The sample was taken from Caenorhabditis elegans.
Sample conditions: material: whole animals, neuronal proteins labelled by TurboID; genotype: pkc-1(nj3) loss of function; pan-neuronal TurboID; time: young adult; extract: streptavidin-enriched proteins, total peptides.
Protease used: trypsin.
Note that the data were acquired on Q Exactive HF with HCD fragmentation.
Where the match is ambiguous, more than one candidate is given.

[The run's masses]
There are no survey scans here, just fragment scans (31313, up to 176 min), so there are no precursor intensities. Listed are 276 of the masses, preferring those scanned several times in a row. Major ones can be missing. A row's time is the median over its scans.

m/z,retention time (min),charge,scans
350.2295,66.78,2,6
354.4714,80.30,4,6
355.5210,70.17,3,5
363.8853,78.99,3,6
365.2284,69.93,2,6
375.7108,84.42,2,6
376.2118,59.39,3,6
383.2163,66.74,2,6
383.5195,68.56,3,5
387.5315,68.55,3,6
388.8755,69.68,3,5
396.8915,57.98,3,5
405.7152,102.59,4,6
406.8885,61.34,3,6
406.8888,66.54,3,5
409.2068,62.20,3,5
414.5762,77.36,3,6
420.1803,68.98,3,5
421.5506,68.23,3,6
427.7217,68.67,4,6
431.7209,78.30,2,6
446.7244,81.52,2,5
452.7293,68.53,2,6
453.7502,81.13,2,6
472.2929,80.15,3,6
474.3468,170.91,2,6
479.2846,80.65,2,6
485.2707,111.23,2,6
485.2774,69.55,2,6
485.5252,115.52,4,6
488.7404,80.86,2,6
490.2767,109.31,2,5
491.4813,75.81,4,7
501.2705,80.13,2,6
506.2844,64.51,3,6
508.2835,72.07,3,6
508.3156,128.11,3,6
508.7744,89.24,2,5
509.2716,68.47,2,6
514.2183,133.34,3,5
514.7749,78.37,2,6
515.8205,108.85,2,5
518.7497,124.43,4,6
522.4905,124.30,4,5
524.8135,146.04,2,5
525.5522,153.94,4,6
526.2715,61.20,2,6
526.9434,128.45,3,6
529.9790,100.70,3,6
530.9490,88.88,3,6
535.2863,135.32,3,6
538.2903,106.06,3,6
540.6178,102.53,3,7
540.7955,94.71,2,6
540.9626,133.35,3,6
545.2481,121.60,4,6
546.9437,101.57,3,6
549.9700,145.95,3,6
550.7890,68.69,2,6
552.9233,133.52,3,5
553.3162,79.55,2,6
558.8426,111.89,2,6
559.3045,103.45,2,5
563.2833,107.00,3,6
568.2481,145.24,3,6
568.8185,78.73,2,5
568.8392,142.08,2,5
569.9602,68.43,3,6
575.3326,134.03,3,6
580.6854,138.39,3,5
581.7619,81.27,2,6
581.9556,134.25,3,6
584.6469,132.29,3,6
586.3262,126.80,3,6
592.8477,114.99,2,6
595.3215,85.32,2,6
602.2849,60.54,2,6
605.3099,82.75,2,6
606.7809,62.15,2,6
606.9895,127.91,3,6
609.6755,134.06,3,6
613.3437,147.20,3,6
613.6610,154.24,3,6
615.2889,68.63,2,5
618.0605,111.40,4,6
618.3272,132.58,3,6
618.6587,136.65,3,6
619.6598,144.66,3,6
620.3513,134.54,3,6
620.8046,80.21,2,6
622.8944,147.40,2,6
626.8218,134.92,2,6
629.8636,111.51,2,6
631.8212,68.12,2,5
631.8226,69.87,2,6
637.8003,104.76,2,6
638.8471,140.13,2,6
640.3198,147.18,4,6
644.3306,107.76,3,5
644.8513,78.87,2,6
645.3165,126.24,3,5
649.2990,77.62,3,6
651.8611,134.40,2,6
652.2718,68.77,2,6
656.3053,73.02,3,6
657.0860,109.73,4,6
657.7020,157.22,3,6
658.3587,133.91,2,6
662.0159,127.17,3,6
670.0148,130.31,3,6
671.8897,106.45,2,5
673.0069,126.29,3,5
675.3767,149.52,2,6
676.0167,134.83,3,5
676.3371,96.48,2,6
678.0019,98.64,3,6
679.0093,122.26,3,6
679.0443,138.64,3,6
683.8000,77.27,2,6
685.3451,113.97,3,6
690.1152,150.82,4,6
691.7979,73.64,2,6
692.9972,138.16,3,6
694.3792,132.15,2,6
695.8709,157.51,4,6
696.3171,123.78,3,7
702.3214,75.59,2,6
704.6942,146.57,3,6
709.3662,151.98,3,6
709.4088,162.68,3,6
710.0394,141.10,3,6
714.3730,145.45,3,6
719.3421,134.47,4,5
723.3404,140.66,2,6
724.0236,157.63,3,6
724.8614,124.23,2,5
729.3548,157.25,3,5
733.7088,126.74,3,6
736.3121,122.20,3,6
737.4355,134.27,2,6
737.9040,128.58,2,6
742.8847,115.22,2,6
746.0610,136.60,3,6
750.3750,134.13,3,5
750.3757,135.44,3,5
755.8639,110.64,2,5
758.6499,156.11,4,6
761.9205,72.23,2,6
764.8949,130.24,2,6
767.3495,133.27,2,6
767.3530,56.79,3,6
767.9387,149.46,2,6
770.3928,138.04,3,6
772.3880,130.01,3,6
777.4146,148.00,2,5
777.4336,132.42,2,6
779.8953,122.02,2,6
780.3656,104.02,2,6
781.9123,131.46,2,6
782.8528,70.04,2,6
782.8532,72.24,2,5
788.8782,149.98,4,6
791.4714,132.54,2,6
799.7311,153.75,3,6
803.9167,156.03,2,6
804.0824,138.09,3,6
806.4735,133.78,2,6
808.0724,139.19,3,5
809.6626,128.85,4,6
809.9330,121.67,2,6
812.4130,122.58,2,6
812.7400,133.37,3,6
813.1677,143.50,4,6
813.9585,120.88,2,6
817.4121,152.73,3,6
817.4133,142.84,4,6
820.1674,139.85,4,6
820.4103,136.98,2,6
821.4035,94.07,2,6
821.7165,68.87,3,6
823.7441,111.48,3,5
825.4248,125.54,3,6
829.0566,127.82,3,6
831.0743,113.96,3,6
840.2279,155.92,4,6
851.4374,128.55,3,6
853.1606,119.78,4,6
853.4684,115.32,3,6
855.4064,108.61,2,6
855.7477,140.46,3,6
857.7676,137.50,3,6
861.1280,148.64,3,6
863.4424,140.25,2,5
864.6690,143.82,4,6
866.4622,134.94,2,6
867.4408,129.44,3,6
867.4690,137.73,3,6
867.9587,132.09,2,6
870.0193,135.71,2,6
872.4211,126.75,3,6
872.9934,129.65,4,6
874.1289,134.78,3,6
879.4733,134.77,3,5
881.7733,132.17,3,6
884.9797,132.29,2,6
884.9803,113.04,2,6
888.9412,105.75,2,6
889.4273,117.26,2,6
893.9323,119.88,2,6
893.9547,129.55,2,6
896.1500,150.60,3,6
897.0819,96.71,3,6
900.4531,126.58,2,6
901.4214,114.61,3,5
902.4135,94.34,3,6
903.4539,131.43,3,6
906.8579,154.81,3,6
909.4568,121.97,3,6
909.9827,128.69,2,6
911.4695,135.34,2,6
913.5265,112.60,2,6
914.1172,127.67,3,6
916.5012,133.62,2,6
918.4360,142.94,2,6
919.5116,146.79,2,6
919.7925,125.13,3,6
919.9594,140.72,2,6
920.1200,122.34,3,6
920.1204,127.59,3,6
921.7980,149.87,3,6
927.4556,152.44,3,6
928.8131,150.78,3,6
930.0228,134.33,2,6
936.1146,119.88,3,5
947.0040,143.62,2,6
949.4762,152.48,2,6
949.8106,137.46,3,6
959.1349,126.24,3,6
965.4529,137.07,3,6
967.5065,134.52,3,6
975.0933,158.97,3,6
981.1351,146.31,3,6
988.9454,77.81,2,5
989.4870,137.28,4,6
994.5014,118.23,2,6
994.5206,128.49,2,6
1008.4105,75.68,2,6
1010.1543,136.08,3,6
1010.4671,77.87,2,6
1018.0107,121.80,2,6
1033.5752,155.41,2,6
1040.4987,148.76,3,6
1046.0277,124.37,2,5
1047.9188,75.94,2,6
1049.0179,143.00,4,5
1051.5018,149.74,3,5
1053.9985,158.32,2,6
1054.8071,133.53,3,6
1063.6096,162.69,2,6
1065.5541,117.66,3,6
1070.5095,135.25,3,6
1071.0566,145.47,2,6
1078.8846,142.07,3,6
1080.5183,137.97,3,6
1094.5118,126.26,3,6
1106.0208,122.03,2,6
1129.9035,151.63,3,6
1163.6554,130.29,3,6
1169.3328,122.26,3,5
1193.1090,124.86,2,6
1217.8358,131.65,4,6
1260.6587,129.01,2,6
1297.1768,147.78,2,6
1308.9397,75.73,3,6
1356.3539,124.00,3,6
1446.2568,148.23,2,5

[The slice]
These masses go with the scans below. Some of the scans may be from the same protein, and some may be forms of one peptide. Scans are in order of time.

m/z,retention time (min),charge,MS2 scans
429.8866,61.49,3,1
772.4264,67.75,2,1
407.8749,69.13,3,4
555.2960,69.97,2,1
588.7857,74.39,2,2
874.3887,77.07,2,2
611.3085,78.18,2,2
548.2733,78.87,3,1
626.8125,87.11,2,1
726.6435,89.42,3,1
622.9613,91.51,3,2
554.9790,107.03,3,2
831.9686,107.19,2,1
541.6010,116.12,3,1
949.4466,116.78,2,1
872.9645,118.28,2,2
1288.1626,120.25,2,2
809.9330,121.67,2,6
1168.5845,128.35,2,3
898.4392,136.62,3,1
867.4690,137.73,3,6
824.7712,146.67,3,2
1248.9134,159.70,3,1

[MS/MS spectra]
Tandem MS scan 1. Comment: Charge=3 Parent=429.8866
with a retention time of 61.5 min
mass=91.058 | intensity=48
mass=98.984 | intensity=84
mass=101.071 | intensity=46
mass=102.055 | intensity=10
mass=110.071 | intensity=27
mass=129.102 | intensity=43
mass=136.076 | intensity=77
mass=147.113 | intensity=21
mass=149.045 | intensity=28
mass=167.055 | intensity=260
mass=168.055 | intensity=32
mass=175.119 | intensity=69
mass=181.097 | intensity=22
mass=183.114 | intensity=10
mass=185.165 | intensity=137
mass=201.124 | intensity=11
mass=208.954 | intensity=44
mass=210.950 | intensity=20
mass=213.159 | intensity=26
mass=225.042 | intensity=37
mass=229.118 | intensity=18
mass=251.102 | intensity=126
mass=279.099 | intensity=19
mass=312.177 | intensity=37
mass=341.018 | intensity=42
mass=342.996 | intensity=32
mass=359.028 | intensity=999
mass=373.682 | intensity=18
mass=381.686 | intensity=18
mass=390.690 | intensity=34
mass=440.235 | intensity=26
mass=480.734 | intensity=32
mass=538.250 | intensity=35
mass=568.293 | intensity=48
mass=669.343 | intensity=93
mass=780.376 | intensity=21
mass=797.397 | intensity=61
Best hit: VLDYQTQQHR (0.99)
Protein: Acyl-coenzyme A oxidase acox-1.2 (acox-1.2, O62137) (or a close relative)
Matched peaks:
* 101.071 = imm Q
* 110.071 = imm H
* 136.076 = imm Y
* 175.119 = y1
* 185.165 = a2
* 213.159 = b2
* 312.177 = y2
* 390.690 = y6-NH3(2+)
* 440.235 = y3
* 480.734 = y7(2+)
* 538.250 = y8(2+)
* 568.293 = y4
* 669.343 = y5
* 780.376 = y6-NH3
* 797.397 = y6

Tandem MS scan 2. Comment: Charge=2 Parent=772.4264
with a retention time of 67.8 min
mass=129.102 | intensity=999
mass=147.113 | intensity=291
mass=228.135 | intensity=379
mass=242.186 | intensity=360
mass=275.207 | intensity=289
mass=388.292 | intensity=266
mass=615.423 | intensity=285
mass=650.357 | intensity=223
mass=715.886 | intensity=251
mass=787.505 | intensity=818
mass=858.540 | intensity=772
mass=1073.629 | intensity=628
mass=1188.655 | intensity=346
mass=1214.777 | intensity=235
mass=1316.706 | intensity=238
Best hit: LNQDSQATAGGILKK (0.99)
Protein: Phosphate carrier protein, mitochondrial (F01G4.6, P40614)
Matched peaks:
* 129.102 = y1-H2O
* 147.113 = y1
* 228.135 = b2
* 242.186 = int LK
* 275.207 = y2
* 388.292 = y3
* 615.423 = y6
* 650.357 = y13-NH3(2+)
* 715.886 = y14(2+)
* 787.505 = y8
* 858.540 = y9
* 1073.629 = y11
* 1188.655 = y12
* 1316.706 = y13

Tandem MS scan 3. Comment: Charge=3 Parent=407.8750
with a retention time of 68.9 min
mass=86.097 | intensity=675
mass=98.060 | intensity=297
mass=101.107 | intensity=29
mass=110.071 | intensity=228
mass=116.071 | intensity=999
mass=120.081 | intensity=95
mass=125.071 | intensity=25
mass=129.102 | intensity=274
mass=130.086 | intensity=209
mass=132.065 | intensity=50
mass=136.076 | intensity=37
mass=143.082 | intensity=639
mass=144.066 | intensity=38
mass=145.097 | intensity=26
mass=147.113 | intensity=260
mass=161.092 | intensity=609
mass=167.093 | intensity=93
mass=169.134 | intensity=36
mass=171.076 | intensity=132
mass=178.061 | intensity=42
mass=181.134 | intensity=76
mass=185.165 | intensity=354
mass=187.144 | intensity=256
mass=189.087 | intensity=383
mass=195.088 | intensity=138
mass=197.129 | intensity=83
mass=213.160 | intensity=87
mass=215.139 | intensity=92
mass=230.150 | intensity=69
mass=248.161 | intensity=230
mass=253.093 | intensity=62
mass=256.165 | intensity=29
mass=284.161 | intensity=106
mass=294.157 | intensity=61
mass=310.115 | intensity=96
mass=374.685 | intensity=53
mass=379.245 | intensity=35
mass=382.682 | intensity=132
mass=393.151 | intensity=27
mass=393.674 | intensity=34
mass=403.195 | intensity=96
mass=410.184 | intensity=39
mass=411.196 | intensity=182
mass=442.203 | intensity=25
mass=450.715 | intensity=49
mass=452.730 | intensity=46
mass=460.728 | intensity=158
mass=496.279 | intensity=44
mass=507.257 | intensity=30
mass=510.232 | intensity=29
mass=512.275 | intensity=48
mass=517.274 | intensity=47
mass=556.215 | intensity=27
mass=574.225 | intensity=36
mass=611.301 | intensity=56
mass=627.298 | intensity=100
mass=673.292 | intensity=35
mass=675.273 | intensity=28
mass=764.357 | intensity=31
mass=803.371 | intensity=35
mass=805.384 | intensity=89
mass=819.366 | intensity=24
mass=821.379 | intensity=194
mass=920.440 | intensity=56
Best hit: TSIPNGDYNLK (0.90)
Protein: Prion-like (glutamine/asparagine-rich) domain bearing protein pqn-59 (pqn-59, O61708)
Matched peaks:
* 86.097 = imm L/I
* 101.107 = imm K
* 129.102 = y1-H2O
* 130.086 = y1-NH3
* 136.076 = imm Y
* 147.113 = y1
* 161.092 = a2
* 171.076 = b2-H2O
* 189.087 = b2
* 284.161 = b3-H2O
* 403.195 = y7-H2O(2+)
* 460.728 = y8(2+)
* 517.274 = y9(2+)
* 805.384 = y7-H2O
* 920.440 = y8

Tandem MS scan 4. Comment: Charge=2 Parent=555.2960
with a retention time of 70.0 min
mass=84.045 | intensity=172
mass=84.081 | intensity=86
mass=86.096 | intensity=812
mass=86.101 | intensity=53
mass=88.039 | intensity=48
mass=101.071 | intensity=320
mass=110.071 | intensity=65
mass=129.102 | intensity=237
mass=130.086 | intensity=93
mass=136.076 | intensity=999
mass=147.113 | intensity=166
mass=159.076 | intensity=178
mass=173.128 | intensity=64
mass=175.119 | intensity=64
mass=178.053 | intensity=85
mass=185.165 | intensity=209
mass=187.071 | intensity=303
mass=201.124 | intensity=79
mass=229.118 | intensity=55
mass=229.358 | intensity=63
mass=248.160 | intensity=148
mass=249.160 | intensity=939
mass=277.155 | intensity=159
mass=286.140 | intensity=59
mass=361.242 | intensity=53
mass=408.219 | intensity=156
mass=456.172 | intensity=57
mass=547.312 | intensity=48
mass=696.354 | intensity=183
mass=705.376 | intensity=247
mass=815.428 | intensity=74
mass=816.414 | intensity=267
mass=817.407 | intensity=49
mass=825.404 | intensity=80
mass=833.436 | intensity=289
Best hit: YLQSADAITK (0.99)
Protein: Clustered mitochondria protein homolog (clu-1, P34466)
Matched peaks:
* 84.045 = imm Q-NH3
* 84.081 = imm K-NH3
* 86.096 = imm L/I
* 88.039 = imm D
* 101.071 = imm Q
* 129.102 = y1-H2O
* 130.086 = y1-NH3
* 136.076 = imm Y
* 147.113 = y1
* 159.076 = int SA
* 187.071 = int AD
* 248.160 = y2
* 249.160 = a2
* 277.155 = b2
* 361.242 = y3
* 408.219 = y8-H2O(2+)
* 547.312 = y5
* 705.376 = y7
* 815.428 = y8-H2O
* 816.414 = y8-NH3
* 833.436 = y8

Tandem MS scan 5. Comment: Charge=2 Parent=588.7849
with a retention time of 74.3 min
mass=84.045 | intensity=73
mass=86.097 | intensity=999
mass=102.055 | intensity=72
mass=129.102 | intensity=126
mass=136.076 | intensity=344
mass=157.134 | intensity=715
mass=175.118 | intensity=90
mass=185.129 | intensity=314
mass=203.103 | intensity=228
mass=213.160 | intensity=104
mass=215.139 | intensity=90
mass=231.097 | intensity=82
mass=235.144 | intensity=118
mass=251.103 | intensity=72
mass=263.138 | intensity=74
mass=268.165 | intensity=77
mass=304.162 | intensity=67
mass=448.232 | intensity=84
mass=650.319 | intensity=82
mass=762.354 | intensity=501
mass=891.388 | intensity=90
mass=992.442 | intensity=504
Best hit: AITEAQDSWR (0.99)
Protein: 6-phosphogluconate dehydrogenase, decarboxylating (T25B9.9, Q17761)
Matched peaks:
* 84.045 = imm E-H2O
* 86.097 = imm L/I
* 102.055 = imm E
* 157.134 = a2
* 175.118 = y1
* 185.129 = b2
* 203.103 = int TE-CO
* 215.139 = int IT
* 231.097 = int TE
* 268.165 = b3-H2O
* 448.232 = y3
* 762.354 = y6
* 891.388 = y7
* 992.442 = y8

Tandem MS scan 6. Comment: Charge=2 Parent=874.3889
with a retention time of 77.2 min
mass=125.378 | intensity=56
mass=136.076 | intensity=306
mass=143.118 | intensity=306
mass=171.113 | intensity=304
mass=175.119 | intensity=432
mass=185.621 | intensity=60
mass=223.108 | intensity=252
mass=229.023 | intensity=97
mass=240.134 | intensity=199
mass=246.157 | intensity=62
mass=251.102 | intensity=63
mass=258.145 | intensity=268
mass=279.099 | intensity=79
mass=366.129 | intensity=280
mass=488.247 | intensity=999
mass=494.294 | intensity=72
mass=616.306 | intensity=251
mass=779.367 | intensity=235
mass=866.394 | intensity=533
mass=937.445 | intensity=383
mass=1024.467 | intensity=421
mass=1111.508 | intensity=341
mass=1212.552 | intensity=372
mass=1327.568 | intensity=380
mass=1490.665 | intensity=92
Best hit: GLSYDTSSASYQPTDR (0.99)
Protein: Prion-like (glutamine/asparagine-rich) domain bearing protein pqn-59 (pqn-59, O61708)
Matched peaks:
* 136.076 = imm Y
* 143.118 = a2
* 171.113 = b2
* 175.119 = y1
* 223.108 = int SY-CO
* 240.134 = b3-H2O
* 251.102 = int SY
* 258.145 = b3
* 279.099 = int YD
* 366.129 = int SYD
* 488.247 = y4
* 616.306 = y5
* 779.367 = y6
* 866.394 = y7
* 937.445 = y8
* 1024.467 = y9
* 1111.508 = y10
* 1212.552 = y11
* 1327.568 = y12

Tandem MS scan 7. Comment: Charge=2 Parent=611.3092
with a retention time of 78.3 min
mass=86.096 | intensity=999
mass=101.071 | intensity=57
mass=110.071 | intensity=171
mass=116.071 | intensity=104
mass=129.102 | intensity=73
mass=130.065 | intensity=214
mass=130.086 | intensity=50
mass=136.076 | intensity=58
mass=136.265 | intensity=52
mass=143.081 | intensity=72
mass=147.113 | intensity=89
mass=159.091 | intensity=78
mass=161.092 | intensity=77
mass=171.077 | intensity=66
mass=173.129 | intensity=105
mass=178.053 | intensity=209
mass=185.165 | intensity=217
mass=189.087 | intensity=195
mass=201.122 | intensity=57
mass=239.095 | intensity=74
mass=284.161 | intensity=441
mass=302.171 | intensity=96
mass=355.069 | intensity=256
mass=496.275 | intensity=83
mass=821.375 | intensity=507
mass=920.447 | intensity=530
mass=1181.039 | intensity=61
The same neutral mass as scan 3, at another charge, but 9 min later. Shared peaks include scan 3's b2, y1 and y8.
Best hit: TSIPNGDYNLK (0.90)
Protein: Prion-like (glutamine/asparagine-rich) domain bearing protein pqn-59 (pqn-59, O61708)
Matched peaks:
* 86.096 = imm L/I
* 129.102 = y1-H2O
* 130.086 = y1-NH3
* 136.076 = imm Y
* 147.113 = y1
* 161.092 = a2
* 171.077 = b2-H2O
* 173.129 = int SI-CO
* 189.087 = b2
* 201.122 = int SI
* 284.161 = b3-H2O
* 302.171 = b3
* 920.447 = y8

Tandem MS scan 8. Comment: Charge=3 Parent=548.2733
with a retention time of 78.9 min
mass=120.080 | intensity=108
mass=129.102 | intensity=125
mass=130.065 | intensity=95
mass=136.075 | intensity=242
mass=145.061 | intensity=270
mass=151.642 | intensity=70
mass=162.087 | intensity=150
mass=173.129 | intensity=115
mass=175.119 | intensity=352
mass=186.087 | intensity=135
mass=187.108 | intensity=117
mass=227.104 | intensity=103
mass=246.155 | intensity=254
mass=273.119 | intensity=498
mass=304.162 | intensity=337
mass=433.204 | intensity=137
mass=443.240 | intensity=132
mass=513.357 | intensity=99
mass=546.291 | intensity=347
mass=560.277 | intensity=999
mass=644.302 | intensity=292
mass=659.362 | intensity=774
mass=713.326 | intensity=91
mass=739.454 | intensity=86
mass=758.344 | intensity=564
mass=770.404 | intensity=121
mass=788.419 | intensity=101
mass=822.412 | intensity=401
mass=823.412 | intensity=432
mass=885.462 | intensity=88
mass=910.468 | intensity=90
Best hit: SIRDGDNPELLEER (0.99)
Protein: Acyl-coenzyme A oxidase acox-1.2 (acox-1.2, O62137)
Matched peaks:
* 173.129 = a2
* 175.119 = y1
* 227.104 = int PE
* 304.162 = y2
* 433.204 = y3
* 443.240 = y7(2+)
* 546.291 = y4
* 644.302 = b6
* 659.362 = y5
* 713.326 = y12-NH3(2+)
* 758.344 = b7
* 770.404 = y6-H2O
* 788.419 = y6
* 885.462 = y7

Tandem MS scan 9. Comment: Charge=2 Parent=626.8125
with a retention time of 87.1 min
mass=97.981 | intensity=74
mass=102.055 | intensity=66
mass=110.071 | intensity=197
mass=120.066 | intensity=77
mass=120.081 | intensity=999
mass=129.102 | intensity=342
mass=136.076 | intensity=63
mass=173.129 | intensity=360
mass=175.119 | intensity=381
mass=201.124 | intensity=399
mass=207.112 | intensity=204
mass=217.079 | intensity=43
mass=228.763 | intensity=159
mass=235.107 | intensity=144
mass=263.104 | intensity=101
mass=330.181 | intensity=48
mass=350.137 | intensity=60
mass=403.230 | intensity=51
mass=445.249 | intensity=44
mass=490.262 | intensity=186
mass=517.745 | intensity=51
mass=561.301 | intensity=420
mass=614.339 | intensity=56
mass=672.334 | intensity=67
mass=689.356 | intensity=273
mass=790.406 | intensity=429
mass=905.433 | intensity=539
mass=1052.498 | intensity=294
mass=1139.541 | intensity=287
Best hit: LSFDTQASIDR (0.99)
Protein: Transaldolase (tald-1, Q966C7)
Matched peaks:
* 120.081 = imm F
* 173.129 = a2
* 175.119 = y1
* 201.124 = b2
* 207.112 = int SF-CO
* 235.107 = int SF
* 263.104 = int FD
* 330.181 = b3-H2O
* 350.137 = int SFD
* 403.230 = y3
* 490.262 = y4
* 517.745 = y9-H2O(2+)
* 561.301 = y5
* 672.334 = y6-NH3
* 689.356 = y6
* 790.406 = y7
* 905.433 = y8
* 1052.498 = y9
* 1139.541 = y10

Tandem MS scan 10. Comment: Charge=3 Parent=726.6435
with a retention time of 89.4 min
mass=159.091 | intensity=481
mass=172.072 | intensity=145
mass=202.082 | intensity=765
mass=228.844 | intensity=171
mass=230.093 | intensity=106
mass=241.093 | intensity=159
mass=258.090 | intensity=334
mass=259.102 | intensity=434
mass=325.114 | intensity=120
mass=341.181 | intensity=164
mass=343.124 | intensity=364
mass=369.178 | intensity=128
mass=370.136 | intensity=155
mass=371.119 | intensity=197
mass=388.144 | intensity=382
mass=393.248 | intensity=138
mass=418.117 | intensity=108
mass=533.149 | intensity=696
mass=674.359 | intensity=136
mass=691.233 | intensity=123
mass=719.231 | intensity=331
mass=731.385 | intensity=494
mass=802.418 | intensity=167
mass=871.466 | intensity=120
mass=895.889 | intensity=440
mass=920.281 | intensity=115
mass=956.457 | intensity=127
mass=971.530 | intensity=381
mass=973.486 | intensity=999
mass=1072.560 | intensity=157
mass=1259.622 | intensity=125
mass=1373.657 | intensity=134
Best hit: SNGEPC[+57.0215]C[+57.0215]DWVGNAGSGHFVK (0.99)
Protein: 6-phosphogluconate dehydrogenase, decarboxylating (T25B9.9, Q17761)
Matched peaks:
* 159.091 = imm W
* 172.072 = int NG
* 202.082 = b2
* 230.093 = int PC[+57.0215]-CO
* 241.093 = b3-H2O
* 258.090 = int PC[+57.0215]
* 259.102 = b3
* 370.136 = b4-H2O
* 371.119 = b4-NH3
* 388.144 = b4
* 393.248 = y3
* 418.117 = int PC[+57.0215]C[+57.0215]
* 533.149 = int PC[+57.0215]C[+57.0215]D
* 674.359 = y6
* 731.385 = y7
* 802.418 = y8
* 895.889 = y16(2+)
* 920.281 = b8
* 956.457 = y10-NH3
* 973.486 = y10
* 1072.560 = y11
* 1373.657 = y13

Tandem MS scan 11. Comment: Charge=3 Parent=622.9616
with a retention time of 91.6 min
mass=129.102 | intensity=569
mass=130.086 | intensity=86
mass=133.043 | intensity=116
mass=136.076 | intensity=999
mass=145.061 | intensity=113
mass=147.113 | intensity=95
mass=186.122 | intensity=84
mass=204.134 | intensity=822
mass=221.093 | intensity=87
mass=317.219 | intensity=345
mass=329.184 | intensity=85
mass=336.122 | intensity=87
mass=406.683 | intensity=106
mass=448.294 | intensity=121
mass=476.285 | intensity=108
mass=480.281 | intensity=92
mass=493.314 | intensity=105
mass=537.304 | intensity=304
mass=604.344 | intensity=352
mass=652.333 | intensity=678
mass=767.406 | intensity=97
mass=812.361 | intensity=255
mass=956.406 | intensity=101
Best hit: KFSIQYGSGSC[+57.0215]N[+0.9840]GYLGK (0.99)
Protein: Aspartic protease 1 (asp-1, G5EEI4)
Matched peaks:
* 129.102 = y1-H2O
* 130.086 = y1-NH3
* 133.043 = imm C(cam)
* 136.076 = imm Y
* 145.061 = int GS
* 147.113 = y1
* 186.122 = y2-H2O
* 204.134 = y2
* 221.093 = int YG
* 317.219 = y3
* 329.184 = int SIQ
* 406.683 = y7(2+)
* 448.294 = a4
* 476.285 = b4
* 480.281 = y4
* 537.304 = y5
* 604.344 = b5
* 652.333 = y6
* 767.406 = b6
* 812.361 = y7
* 956.406 = y9

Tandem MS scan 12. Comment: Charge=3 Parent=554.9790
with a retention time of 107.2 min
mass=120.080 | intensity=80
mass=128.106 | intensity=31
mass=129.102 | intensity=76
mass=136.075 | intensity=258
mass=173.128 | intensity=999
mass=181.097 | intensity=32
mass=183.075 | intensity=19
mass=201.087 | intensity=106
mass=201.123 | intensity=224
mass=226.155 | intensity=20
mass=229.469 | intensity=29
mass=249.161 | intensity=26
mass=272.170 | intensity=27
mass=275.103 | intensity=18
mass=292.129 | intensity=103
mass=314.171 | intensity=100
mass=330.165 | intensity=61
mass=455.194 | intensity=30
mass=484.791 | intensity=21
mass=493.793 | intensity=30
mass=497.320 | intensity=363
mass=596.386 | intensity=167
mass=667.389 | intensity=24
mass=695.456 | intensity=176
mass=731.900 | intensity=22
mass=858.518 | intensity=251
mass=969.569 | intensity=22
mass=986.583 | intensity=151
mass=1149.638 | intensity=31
Best hit: TVEALYQYVVPKPR (0.99)
Protein: Phosphate carrier protein, mitochondrial (F01G4.6, P40614)
Matched peaks:
* 136.075 = imm Y
* 173.128 = a2
* 183.075 = int EA-H2O
* 201.087 = int EA
* 201.123 = b2
* 226.155 = int PK
* 249.161 = y4(2+)
* 272.170 = y2
* 292.129 = int YQ
* 314.171 = int EAL
* 330.165 = b3
* 455.194 = int YQY
* 493.793 = y8(2+)
* 497.320 = y4
* 596.386 = y5
* 667.389 = y11(2+)
* 695.456 = y6
* 731.900 = y12(2+)
* 858.518 = y7
* 986.583 = y8
* 1149.638 = y9

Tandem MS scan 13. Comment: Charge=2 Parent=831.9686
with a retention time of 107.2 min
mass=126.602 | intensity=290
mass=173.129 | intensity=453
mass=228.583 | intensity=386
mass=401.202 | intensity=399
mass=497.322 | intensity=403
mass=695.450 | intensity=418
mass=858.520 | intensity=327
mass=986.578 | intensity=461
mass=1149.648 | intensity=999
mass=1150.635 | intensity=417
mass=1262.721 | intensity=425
Same neutral mass as scan 12, at another charge and at about the same time. Recurring here: that scan's y4, y6, y7, y8 and y9.
Best hit: TVEALYQYVVPKPR (0.90)
Protein: Phosphate carrier protein, mitochondrial (F01G4.6, P40614)
Matched peaks:
* 173.129 = a2
* 401.202 = b4
* 497.322 = y4
* 695.450 = y6
* 858.520 = y7
* 986.578 = y8
* 1149.648 = y9
* 1262.721 = y10

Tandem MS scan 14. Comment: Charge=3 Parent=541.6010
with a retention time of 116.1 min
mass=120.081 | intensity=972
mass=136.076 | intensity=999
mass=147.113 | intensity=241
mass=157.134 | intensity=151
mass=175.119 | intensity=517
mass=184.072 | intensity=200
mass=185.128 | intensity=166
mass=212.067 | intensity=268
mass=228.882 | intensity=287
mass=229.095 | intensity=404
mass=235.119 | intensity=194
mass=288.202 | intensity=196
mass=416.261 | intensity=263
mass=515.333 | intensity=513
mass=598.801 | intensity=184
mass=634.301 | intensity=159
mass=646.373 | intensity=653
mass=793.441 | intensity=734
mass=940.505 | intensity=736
Best hit: NNYGPHFFMVQLR (0.99)
Protein: Acyl-coenzyme A oxidase acox-1.2 (acox-1.2, O62137)
Matched peaks:
* 120.081 = imm F
* 136.076 = imm Y
* 175.119 = y1
* 212.067 = b2-NH3
* 229.095 = b2
* 235.119 = int PH
* 288.202 = y2
* 416.261 = y3
* 515.333 = y4
* 646.373 = y5
* 793.441 = y6
* 940.505 = y7

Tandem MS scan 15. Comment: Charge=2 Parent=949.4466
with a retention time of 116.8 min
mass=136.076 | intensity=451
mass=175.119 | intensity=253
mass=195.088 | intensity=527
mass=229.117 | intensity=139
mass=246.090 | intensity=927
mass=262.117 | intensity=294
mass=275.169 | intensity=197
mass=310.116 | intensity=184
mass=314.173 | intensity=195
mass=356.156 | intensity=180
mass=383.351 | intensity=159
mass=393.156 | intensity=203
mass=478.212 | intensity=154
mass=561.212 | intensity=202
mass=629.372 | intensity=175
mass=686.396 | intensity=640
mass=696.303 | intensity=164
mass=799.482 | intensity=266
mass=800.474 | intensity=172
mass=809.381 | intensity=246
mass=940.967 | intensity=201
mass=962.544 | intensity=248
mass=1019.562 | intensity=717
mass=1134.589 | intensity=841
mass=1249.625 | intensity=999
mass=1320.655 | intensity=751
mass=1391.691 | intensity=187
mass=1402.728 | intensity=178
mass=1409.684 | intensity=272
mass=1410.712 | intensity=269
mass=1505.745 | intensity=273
Best hit: MNFNAADN[+0.9840]GYLGLNNLR (0.99)
Protein: Acyl-coenzyme A oxidase acox-1.2 (acox-1.2, O62137)
Matched peaks:
* 136.076 = imm Y
* 175.119 = y1
* 246.090 = b2
* 262.117 = int NF
* 393.156 = b3
* 561.212 = b5-NH3
* 629.372 = y5
* 686.396 = y6
* 799.482 = y7
* 962.544 = y8
* 1019.562 = y9
* 1134.589 = y10
* 1249.625 = y11
* 1320.655 = y12
* 1391.691 = y13
* 1505.745 = y14

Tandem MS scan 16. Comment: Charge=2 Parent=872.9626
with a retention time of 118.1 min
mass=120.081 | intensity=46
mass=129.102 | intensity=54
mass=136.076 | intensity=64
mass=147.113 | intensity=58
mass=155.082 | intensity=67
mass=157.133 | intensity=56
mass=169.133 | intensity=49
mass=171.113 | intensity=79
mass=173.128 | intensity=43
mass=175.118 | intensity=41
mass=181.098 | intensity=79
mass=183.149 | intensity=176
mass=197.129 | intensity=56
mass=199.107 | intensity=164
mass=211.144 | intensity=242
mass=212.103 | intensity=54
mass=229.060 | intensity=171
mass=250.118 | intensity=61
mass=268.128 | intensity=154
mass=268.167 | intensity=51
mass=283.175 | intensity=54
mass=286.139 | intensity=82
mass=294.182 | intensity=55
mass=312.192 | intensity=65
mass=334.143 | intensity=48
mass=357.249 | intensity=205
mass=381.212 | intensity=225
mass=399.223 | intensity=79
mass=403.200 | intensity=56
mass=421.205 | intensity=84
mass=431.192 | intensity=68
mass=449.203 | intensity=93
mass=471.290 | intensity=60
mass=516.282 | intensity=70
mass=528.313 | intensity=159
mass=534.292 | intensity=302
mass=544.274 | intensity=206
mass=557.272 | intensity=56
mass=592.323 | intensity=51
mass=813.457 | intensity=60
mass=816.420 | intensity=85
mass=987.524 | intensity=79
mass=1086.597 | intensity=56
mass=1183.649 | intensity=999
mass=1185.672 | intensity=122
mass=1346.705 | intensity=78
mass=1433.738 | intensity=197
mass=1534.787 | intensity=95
Best hit: LPTSYPVSSWVGNPLK (0.90)
Protein: Clustered mitochondria protein homolog (clu-1, P34466)
Matched peaks:
* 129.102 = y1-H2O
* 136.076 = imm Y
* 147.113 = y1
* 169.133 = int PV-CO
* 171.113 = int PT-CO
* 181.098 = int PT-H2O
* 183.149 = a2
* 197.129 = int PV
* 199.107 = int PT
* 211.144 = b2
* 212.103 = int NP
* 268.128 = int PTS-H2O
* 286.139 = int PTS
* 294.182 = b3-H2O
* 312.192 = b3
* 357.249 = y3
* 381.212 = b4-H2O
* 399.223 = b4
* 449.203 = int PTSY
* 471.290 = y4
* 528.313 = y5
* 544.274 = b5-H2O
* 557.272 = int PVSSW
* 592.323 = y11(2+)
* 813.457 = y7
* 816.420 = y15(2+)
* 987.524 = y9
* 1086.597 = y10
* 1183.649 = y11
* 1346.705 = y12
* 1433.738 = y13
* 1534.787 = y14

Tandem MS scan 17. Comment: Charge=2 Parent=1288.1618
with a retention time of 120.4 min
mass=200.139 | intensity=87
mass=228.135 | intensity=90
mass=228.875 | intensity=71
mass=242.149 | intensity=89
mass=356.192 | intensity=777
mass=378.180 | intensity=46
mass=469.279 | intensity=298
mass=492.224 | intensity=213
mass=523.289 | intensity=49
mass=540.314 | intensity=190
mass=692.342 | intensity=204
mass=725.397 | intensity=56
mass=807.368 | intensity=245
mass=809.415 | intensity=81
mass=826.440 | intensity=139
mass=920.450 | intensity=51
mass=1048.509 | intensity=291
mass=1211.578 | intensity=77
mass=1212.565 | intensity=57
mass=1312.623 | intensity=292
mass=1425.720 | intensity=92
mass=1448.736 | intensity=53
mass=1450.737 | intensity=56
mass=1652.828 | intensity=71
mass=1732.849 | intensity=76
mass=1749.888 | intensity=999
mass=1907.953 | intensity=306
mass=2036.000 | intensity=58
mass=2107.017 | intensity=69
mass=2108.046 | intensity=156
Best hit: NLQIAQGTPGGLITYGAIDTVNC[+57.0215]AK (0.99)
Protein: Aspartic protease 1 (asp-1, G5EEI4)
Matched peaks:
* 200.139 = a2
* 228.135 = b2
* 242.149 = int LQ
* 356.192 = b3
* 378.180 = y3
* 469.279 = b4
* 492.224 = y4
* 523.289 = b5-NH3
* 540.314 = b5
* 692.342 = y6
* 725.397 = b7
* 807.368 = y7
* 809.415 = b8-NH3
* 826.440 = b8
* 920.450 = y8
* 1048.509 = y10
* 1211.578 = y11
* 1312.623 = y12
* 1425.720 = y13
* 1652.828 = y16
* 1732.849 = y17-NH3
* 1749.888 = y17
* 1907.953 = y19
* 2036.000 = y20

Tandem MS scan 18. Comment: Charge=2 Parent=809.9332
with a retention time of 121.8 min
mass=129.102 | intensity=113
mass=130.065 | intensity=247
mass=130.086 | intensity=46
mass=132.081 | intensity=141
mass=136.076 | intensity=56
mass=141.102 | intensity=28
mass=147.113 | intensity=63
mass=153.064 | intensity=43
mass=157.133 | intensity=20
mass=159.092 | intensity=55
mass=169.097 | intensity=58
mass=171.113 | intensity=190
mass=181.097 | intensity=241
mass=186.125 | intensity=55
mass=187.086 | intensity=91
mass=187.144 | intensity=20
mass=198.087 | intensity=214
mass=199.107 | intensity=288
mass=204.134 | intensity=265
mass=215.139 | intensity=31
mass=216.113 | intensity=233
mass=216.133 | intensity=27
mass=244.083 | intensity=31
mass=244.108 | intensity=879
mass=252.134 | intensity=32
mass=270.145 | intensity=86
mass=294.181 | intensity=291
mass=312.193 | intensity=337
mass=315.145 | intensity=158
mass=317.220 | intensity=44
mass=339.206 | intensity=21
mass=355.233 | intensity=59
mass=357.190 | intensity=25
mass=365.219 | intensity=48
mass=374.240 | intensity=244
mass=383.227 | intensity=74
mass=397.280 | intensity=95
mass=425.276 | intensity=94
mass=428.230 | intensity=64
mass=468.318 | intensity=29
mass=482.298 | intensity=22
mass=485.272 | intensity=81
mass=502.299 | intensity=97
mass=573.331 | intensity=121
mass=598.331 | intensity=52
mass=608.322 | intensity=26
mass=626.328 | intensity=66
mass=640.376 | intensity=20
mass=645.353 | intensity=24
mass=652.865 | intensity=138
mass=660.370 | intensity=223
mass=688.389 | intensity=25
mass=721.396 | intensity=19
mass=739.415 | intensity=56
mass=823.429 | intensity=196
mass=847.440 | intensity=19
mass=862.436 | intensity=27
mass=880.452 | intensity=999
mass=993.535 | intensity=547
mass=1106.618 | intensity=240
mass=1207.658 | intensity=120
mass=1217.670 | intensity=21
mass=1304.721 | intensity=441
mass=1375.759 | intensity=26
Best hit: GWAPTLLGYSAQGLGK (0.99)
Protein: Phosphate carrier protein, mitochondrial (F01G4.6, P40614)
Matched peaks:
* 129.102 = y1-H2O
* 130.086 = y1-NH3
* 136.076 = imm Y
* 141.102 = int AP-CO
* 147.113 = y1
* 159.092 = imm W
* 169.097 = int AP
* 171.113 = int LG
* 181.097 = int PT-H2O
* 186.125 = y2-H2O
* 187.144 = int TL-CO
* 199.107 = int PT
* 204.134 = y2
* 215.139 = int TL
* 216.113 = a2
* 244.108 = b2
* 252.134 = int APT-H2O
* 270.145 = int APT
* 294.181 = int PTL-H2O
* 312.193 = int PTL
* 315.145 = b3
* 317.220 = y3
* 374.240 = y4
* 383.227 = int APTL
* 425.276 = int PTLL
* 482.298 = int PTLLG
* 485.272 = y5-NH3
* 502.299 = y5
* 573.331 = y6
* 598.331 = a6
* 608.322 = b6-H2O
* 626.328 = b6
* 652.865 = y13(2+)
* 660.370 = y7
* 688.389 = y14(2+)
* 721.396 = b7-H2O
* 739.415 = b7
* 823.429 = y8
* 862.436 = y9-H2O
* 880.452 = y9
* 993.535 = y10
* 1106.618 = y11
* 1207.658 = y12
* 1304.721 = y13
* 1375.759 = y14

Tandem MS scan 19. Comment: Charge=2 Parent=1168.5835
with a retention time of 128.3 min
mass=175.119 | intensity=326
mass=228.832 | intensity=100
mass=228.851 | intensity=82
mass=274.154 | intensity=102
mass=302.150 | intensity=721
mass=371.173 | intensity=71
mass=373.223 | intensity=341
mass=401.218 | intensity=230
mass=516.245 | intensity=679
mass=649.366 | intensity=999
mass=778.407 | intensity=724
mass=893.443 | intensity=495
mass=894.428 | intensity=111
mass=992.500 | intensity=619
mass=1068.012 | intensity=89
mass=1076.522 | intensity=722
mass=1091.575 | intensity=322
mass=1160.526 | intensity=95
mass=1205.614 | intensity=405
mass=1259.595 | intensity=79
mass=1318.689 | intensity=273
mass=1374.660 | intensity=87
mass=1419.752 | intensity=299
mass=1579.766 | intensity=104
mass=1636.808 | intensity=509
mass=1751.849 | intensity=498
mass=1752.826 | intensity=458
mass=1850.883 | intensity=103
Best hit: AIPGFVDGC[+57.0215]TLNVVDEPYTIR (0.99)
Protein: Clustered mitochondria protein homolog (clu-1, P34466)
Matched peaks:
* 175.119 = y1
* 302.150 = int PGF
* 401.218 = int PGFV
* 516.245 = int PGFVD
* 649.366 = y5
* 778.407 = y6
* 893.443 = y7
* 992.500 = y8
* 1068.012 = y19-NH3(2+)
* 1076.522 = y19(2+)
* 1091.575 = y9
* 1205.614 = y10
* 1318.689 = y11
* 1419.752 = y12
* 1579.766 = y13
* 1636.808 = y14
* 1751.849 = y15
* 1850.883 = y16

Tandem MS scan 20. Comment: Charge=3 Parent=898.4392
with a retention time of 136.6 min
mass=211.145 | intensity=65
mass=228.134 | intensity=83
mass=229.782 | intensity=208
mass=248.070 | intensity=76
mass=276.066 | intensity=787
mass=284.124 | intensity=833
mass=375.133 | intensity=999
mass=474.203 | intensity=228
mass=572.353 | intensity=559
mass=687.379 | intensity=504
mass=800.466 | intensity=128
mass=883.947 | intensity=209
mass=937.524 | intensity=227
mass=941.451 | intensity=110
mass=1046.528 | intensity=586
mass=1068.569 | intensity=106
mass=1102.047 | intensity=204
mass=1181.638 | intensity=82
Best hit: DC[+57.0215]VVQPIDGDNLADIMHIN[+0.9840]GINIR (0.98)
Protein: Clustered mitochondria protein homolog (clu-1, P34466)
Matched peaks:
* 211.145 = int PI
* 228.134 = int VQ
* 248.070 = a2
* 276.066 = b2
* 375.133 = b3
* 474.203 = b4
* 572.353 = y5
* 687.379 = y6
* 800.466 = y7
* 883.947 = y16(2+)
* 937.524 = y8
* 941.451 = y17(2+)
* 1046.528 = y19(2+)
* 1068.569 = y9
* 1102.047 = y20-NH3(2+)
* 1181.638 = y10

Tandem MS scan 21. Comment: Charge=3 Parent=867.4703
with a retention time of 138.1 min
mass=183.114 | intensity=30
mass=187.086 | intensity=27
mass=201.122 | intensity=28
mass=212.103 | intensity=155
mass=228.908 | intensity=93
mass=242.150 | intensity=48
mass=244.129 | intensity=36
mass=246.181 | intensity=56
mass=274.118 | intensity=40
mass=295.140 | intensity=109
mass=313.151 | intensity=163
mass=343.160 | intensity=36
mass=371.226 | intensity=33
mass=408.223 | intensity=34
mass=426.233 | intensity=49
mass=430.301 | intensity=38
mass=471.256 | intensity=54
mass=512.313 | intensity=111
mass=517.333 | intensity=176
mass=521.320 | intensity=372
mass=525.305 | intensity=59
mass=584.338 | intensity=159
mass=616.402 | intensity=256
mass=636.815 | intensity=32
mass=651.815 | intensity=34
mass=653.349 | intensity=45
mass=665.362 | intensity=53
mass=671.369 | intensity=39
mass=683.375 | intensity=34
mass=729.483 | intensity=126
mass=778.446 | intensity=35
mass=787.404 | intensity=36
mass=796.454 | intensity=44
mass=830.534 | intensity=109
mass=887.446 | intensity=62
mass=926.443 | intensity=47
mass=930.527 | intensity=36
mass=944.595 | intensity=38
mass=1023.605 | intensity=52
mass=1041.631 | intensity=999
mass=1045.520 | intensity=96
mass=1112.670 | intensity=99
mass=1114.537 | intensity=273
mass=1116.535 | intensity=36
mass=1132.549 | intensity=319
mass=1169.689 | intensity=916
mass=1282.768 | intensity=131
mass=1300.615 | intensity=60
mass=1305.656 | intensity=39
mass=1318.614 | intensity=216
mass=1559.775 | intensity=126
Best hit: KDQVISDTGTSWLGAPNTIVSAIVK (0.99)
Protein: Aspartic protease 1 (asp-1, G5EEI4)
Matched peaks:
* 183.114 = int IS-H2O
* 201.122 = int IS
* 212.103 = int PN
* 242.150 = int LGA
* 244.129 = b2
* 246.181 = y2
* 274.118 = int SW
* 295.140 = int PNT-H2O
* 313.151 = int PNT
* 343.160 = int DQV
* 371.226 = int IVSA
* 426.233 = int PNTI
* 430.301 = y4
* 471.256 = b4
* 512.313 = y10-H2O(2+)
* 517.333 = y5
* 521.320 = y10(2+)
* 525.305 = int PNTIV
* 584.338 = b5
* 616.402 = y6
* 671.369 = b6
* 729.483 = y7
* 778.446 = y15(2+)
* 830.534 = y8
* 887.446 = b8
* 1023.605 = y10-H2O
* 1041.631 = y10
* 1045.520 = b10
* 1112.670 = y11
* 1114.537 = b11-H2O
* 1132.549 = b11
* 1169.689 = y12
* 1282.768 = y13
* 1300.615 = b12-H2O
* 1318.614 = b12
* 1559.775 = b15

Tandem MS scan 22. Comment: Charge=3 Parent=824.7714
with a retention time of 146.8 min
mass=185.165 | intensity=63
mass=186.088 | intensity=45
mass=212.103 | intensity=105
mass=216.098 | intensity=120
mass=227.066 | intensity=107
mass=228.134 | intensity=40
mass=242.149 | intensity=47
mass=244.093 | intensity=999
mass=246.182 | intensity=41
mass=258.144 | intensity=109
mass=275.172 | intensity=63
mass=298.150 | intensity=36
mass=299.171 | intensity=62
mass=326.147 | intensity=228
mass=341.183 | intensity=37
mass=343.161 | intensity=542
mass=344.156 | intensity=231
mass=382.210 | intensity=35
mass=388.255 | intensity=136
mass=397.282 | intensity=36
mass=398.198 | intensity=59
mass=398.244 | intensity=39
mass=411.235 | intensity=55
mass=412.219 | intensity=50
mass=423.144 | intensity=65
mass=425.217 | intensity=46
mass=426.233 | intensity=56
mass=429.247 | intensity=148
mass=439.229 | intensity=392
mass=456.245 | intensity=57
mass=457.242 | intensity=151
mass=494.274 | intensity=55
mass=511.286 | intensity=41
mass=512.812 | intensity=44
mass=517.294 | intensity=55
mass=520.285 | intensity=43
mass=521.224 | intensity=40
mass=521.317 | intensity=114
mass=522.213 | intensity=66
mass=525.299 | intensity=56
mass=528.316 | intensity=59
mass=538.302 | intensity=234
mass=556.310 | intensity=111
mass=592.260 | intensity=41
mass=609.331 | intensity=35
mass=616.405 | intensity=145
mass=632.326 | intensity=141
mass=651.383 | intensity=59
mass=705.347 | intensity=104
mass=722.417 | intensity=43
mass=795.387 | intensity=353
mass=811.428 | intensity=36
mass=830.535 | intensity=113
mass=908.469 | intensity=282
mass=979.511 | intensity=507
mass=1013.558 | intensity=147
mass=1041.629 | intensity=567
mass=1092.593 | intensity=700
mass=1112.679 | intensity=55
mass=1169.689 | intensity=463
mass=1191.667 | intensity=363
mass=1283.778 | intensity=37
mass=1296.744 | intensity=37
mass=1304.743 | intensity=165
Against scan 21, the neutral mass is about 128.10 Da lighter. Shared peaks include scan 21's y2, y6, y8, y10, y10(2+) and y12. Shifted by that mass: that scan's b4 to 343.161 (b3 here), b5 to 456.245 (b4 here).
Best hit: DQVISDTGTSWLGAPNTIVSAIVK (0.90)
Protein: Aspartic protease 1 (asp-1, G5EEI4)
Matched peaks:
* 216.098 = a2
* 227.066 = b2-NH3
* 242.149 = int LGA
* 244.093 = b2
* 246.182 = y2
* 258.144 = int VSA
* 343.161 = b3
* 426.233 = int PNTI
* 456.245 = b4
* 521.317 = y10(2+)
* 525.299 = int PNTIV
* 616.405 = y6
* 830.535 = y8
* 1041.629 = y10
* 1169.689 = y12

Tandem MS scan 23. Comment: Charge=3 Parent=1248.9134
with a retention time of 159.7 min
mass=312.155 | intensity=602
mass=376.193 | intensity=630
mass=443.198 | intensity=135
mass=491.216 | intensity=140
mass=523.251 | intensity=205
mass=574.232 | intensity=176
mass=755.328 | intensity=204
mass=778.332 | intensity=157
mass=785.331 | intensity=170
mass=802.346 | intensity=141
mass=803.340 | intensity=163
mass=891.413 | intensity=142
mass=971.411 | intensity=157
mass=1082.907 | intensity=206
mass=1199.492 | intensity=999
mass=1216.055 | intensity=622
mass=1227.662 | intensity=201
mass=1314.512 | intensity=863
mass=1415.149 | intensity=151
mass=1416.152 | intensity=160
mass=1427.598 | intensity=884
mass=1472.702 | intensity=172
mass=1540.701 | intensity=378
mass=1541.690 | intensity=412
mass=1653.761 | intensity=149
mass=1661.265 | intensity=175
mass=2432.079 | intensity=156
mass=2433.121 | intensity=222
Best hit: AGTPVDMMIDAIVPHLEEGDIIIDGGNSEYTDSNR (0.90)
Protein: 6-phosphogluconate dehydrogenase, decarboxylating (T25B9.9, Q17761)
Matched peaks:
* 312.155 = int PVD
* 376.193 = y3
* 443.198 = int PVDM
* 491.216 = y4
* 523.251 = b6-H2O
* 574.232 = int PVDMM
* 755.328 = y6
* 785.331 = b8-H2O
* 803.340 = b8
* 971.411 = y8
* 1199.492 = y11
* 1216.055 = y22(2+)
* 1314.512 = y12
* 1415.149 = y26(2+)
* 1427.598 = y13
* 1540.701 = y14
* 1653.761 = y15

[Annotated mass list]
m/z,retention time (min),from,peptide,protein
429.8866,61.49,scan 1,VLDYQTQQHR,acox-1.2 (or a close relative)
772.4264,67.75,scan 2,LNQDSQATAGGILKK,F01G4.6
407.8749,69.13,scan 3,TSIPNGDYNLK,pqn-59
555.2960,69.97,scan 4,YLQSADAITK,clu-1
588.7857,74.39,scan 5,AITEAQDSWR,T25B9.9
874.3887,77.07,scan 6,GLSYDTSSASYQPTDR,pqn-59
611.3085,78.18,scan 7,TSIPNGDYNLK,pqn-59
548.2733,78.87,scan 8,SIRDGDNPELLEER,acox-1.2
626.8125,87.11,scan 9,LSFDTQASIDR,tald-1
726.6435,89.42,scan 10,SNGEPC[+57.0215]C[+57.0215]DWVGNAGSGHFVK,T25B9.9
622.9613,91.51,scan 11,KFSIQYGSGSC[+57.0215]N[+0.9840]GYLGK,asp-1
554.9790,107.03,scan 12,TVEALYQYVVPKPR,F01G4.6
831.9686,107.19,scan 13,TVEALYQYVVPKPR,F01G4.6
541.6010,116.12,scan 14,NNYGPHFFMVQLR,acox-1.2
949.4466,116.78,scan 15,MNFNAADN[+0.9840]GYLGLNNLR,acox-1.2
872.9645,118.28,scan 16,LPTSYPVSSWVGNPLK,clu-1
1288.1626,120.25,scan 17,NLQIAQGTPGGLITYGAIDTVNC[+57.0215]AK,asp-1
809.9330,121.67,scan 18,GWAPTLLGYSAQGLGK,F01G4.6
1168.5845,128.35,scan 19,AIPGFVDGC[+57.0215]TLNVVDEPYTIR,clu-1
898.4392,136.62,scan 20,DC[+57.0215]VVQPIDGDNLADIMHIN[+0.9840]GINIR,clu-1
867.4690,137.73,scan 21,KDQVISDTGTSWLGAPNTIVSAIVK,asp-1
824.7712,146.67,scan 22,DQVISDTGTSWLGAPNTIVSAIVK,asp-1
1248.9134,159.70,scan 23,AGTPVDMMIDAIVPHLEEGDIIIDGGNSEYTDSNR,T25B9.9

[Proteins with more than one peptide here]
- Scans 1, 8, 14 and 15: 4 peptides of Acyl-coenzyme A oxidase acox-1.2 (acox-1.2, O62137). These scans cover residues 5-18, 209-221, 241-257 and 332-341 of its 661 residues. 1 of the peptides could also come from a close relative.
- Scans 2, 12, 13 and 18: 3 peptides of Phosphate carrier protein, mitochondrial (F01G4.6, P40614). These scans cover residues 100-115, 219-232 and 269-283 of its 340 residues.
- Scans 3, 6 and 7: 2 peptides of Prion-like (glutamine/asparagine-rich) domain bearing protein pqn-59 (pqn-59, O61708). These scans cover residues 422-432 and 446-461 of its 712 residues.
- Scans 4, 16, 19 and 20: 4 peptides of Clustered mitochondria protein homolog (clu-1, P34466). These scans cover residues 108-128, 308-323, 742-765 and 1095-1104 of its 1247 residues.
- Scans 5, 10 and 23: 3 peptides of 6-phosphogluconate dehydrogenase, decarboxylating (T25B9.9, Q17761). These scans cover residues 77-111, 164-183 and 399-408 of its 484 residues.
- Scans 11, 17, 21 and 22: 4 peptides of Aspartic protease 1 (asp-1, G5EEI4). These scans cover residues 131-147, 218-242 and 272-296 of its 396 residues.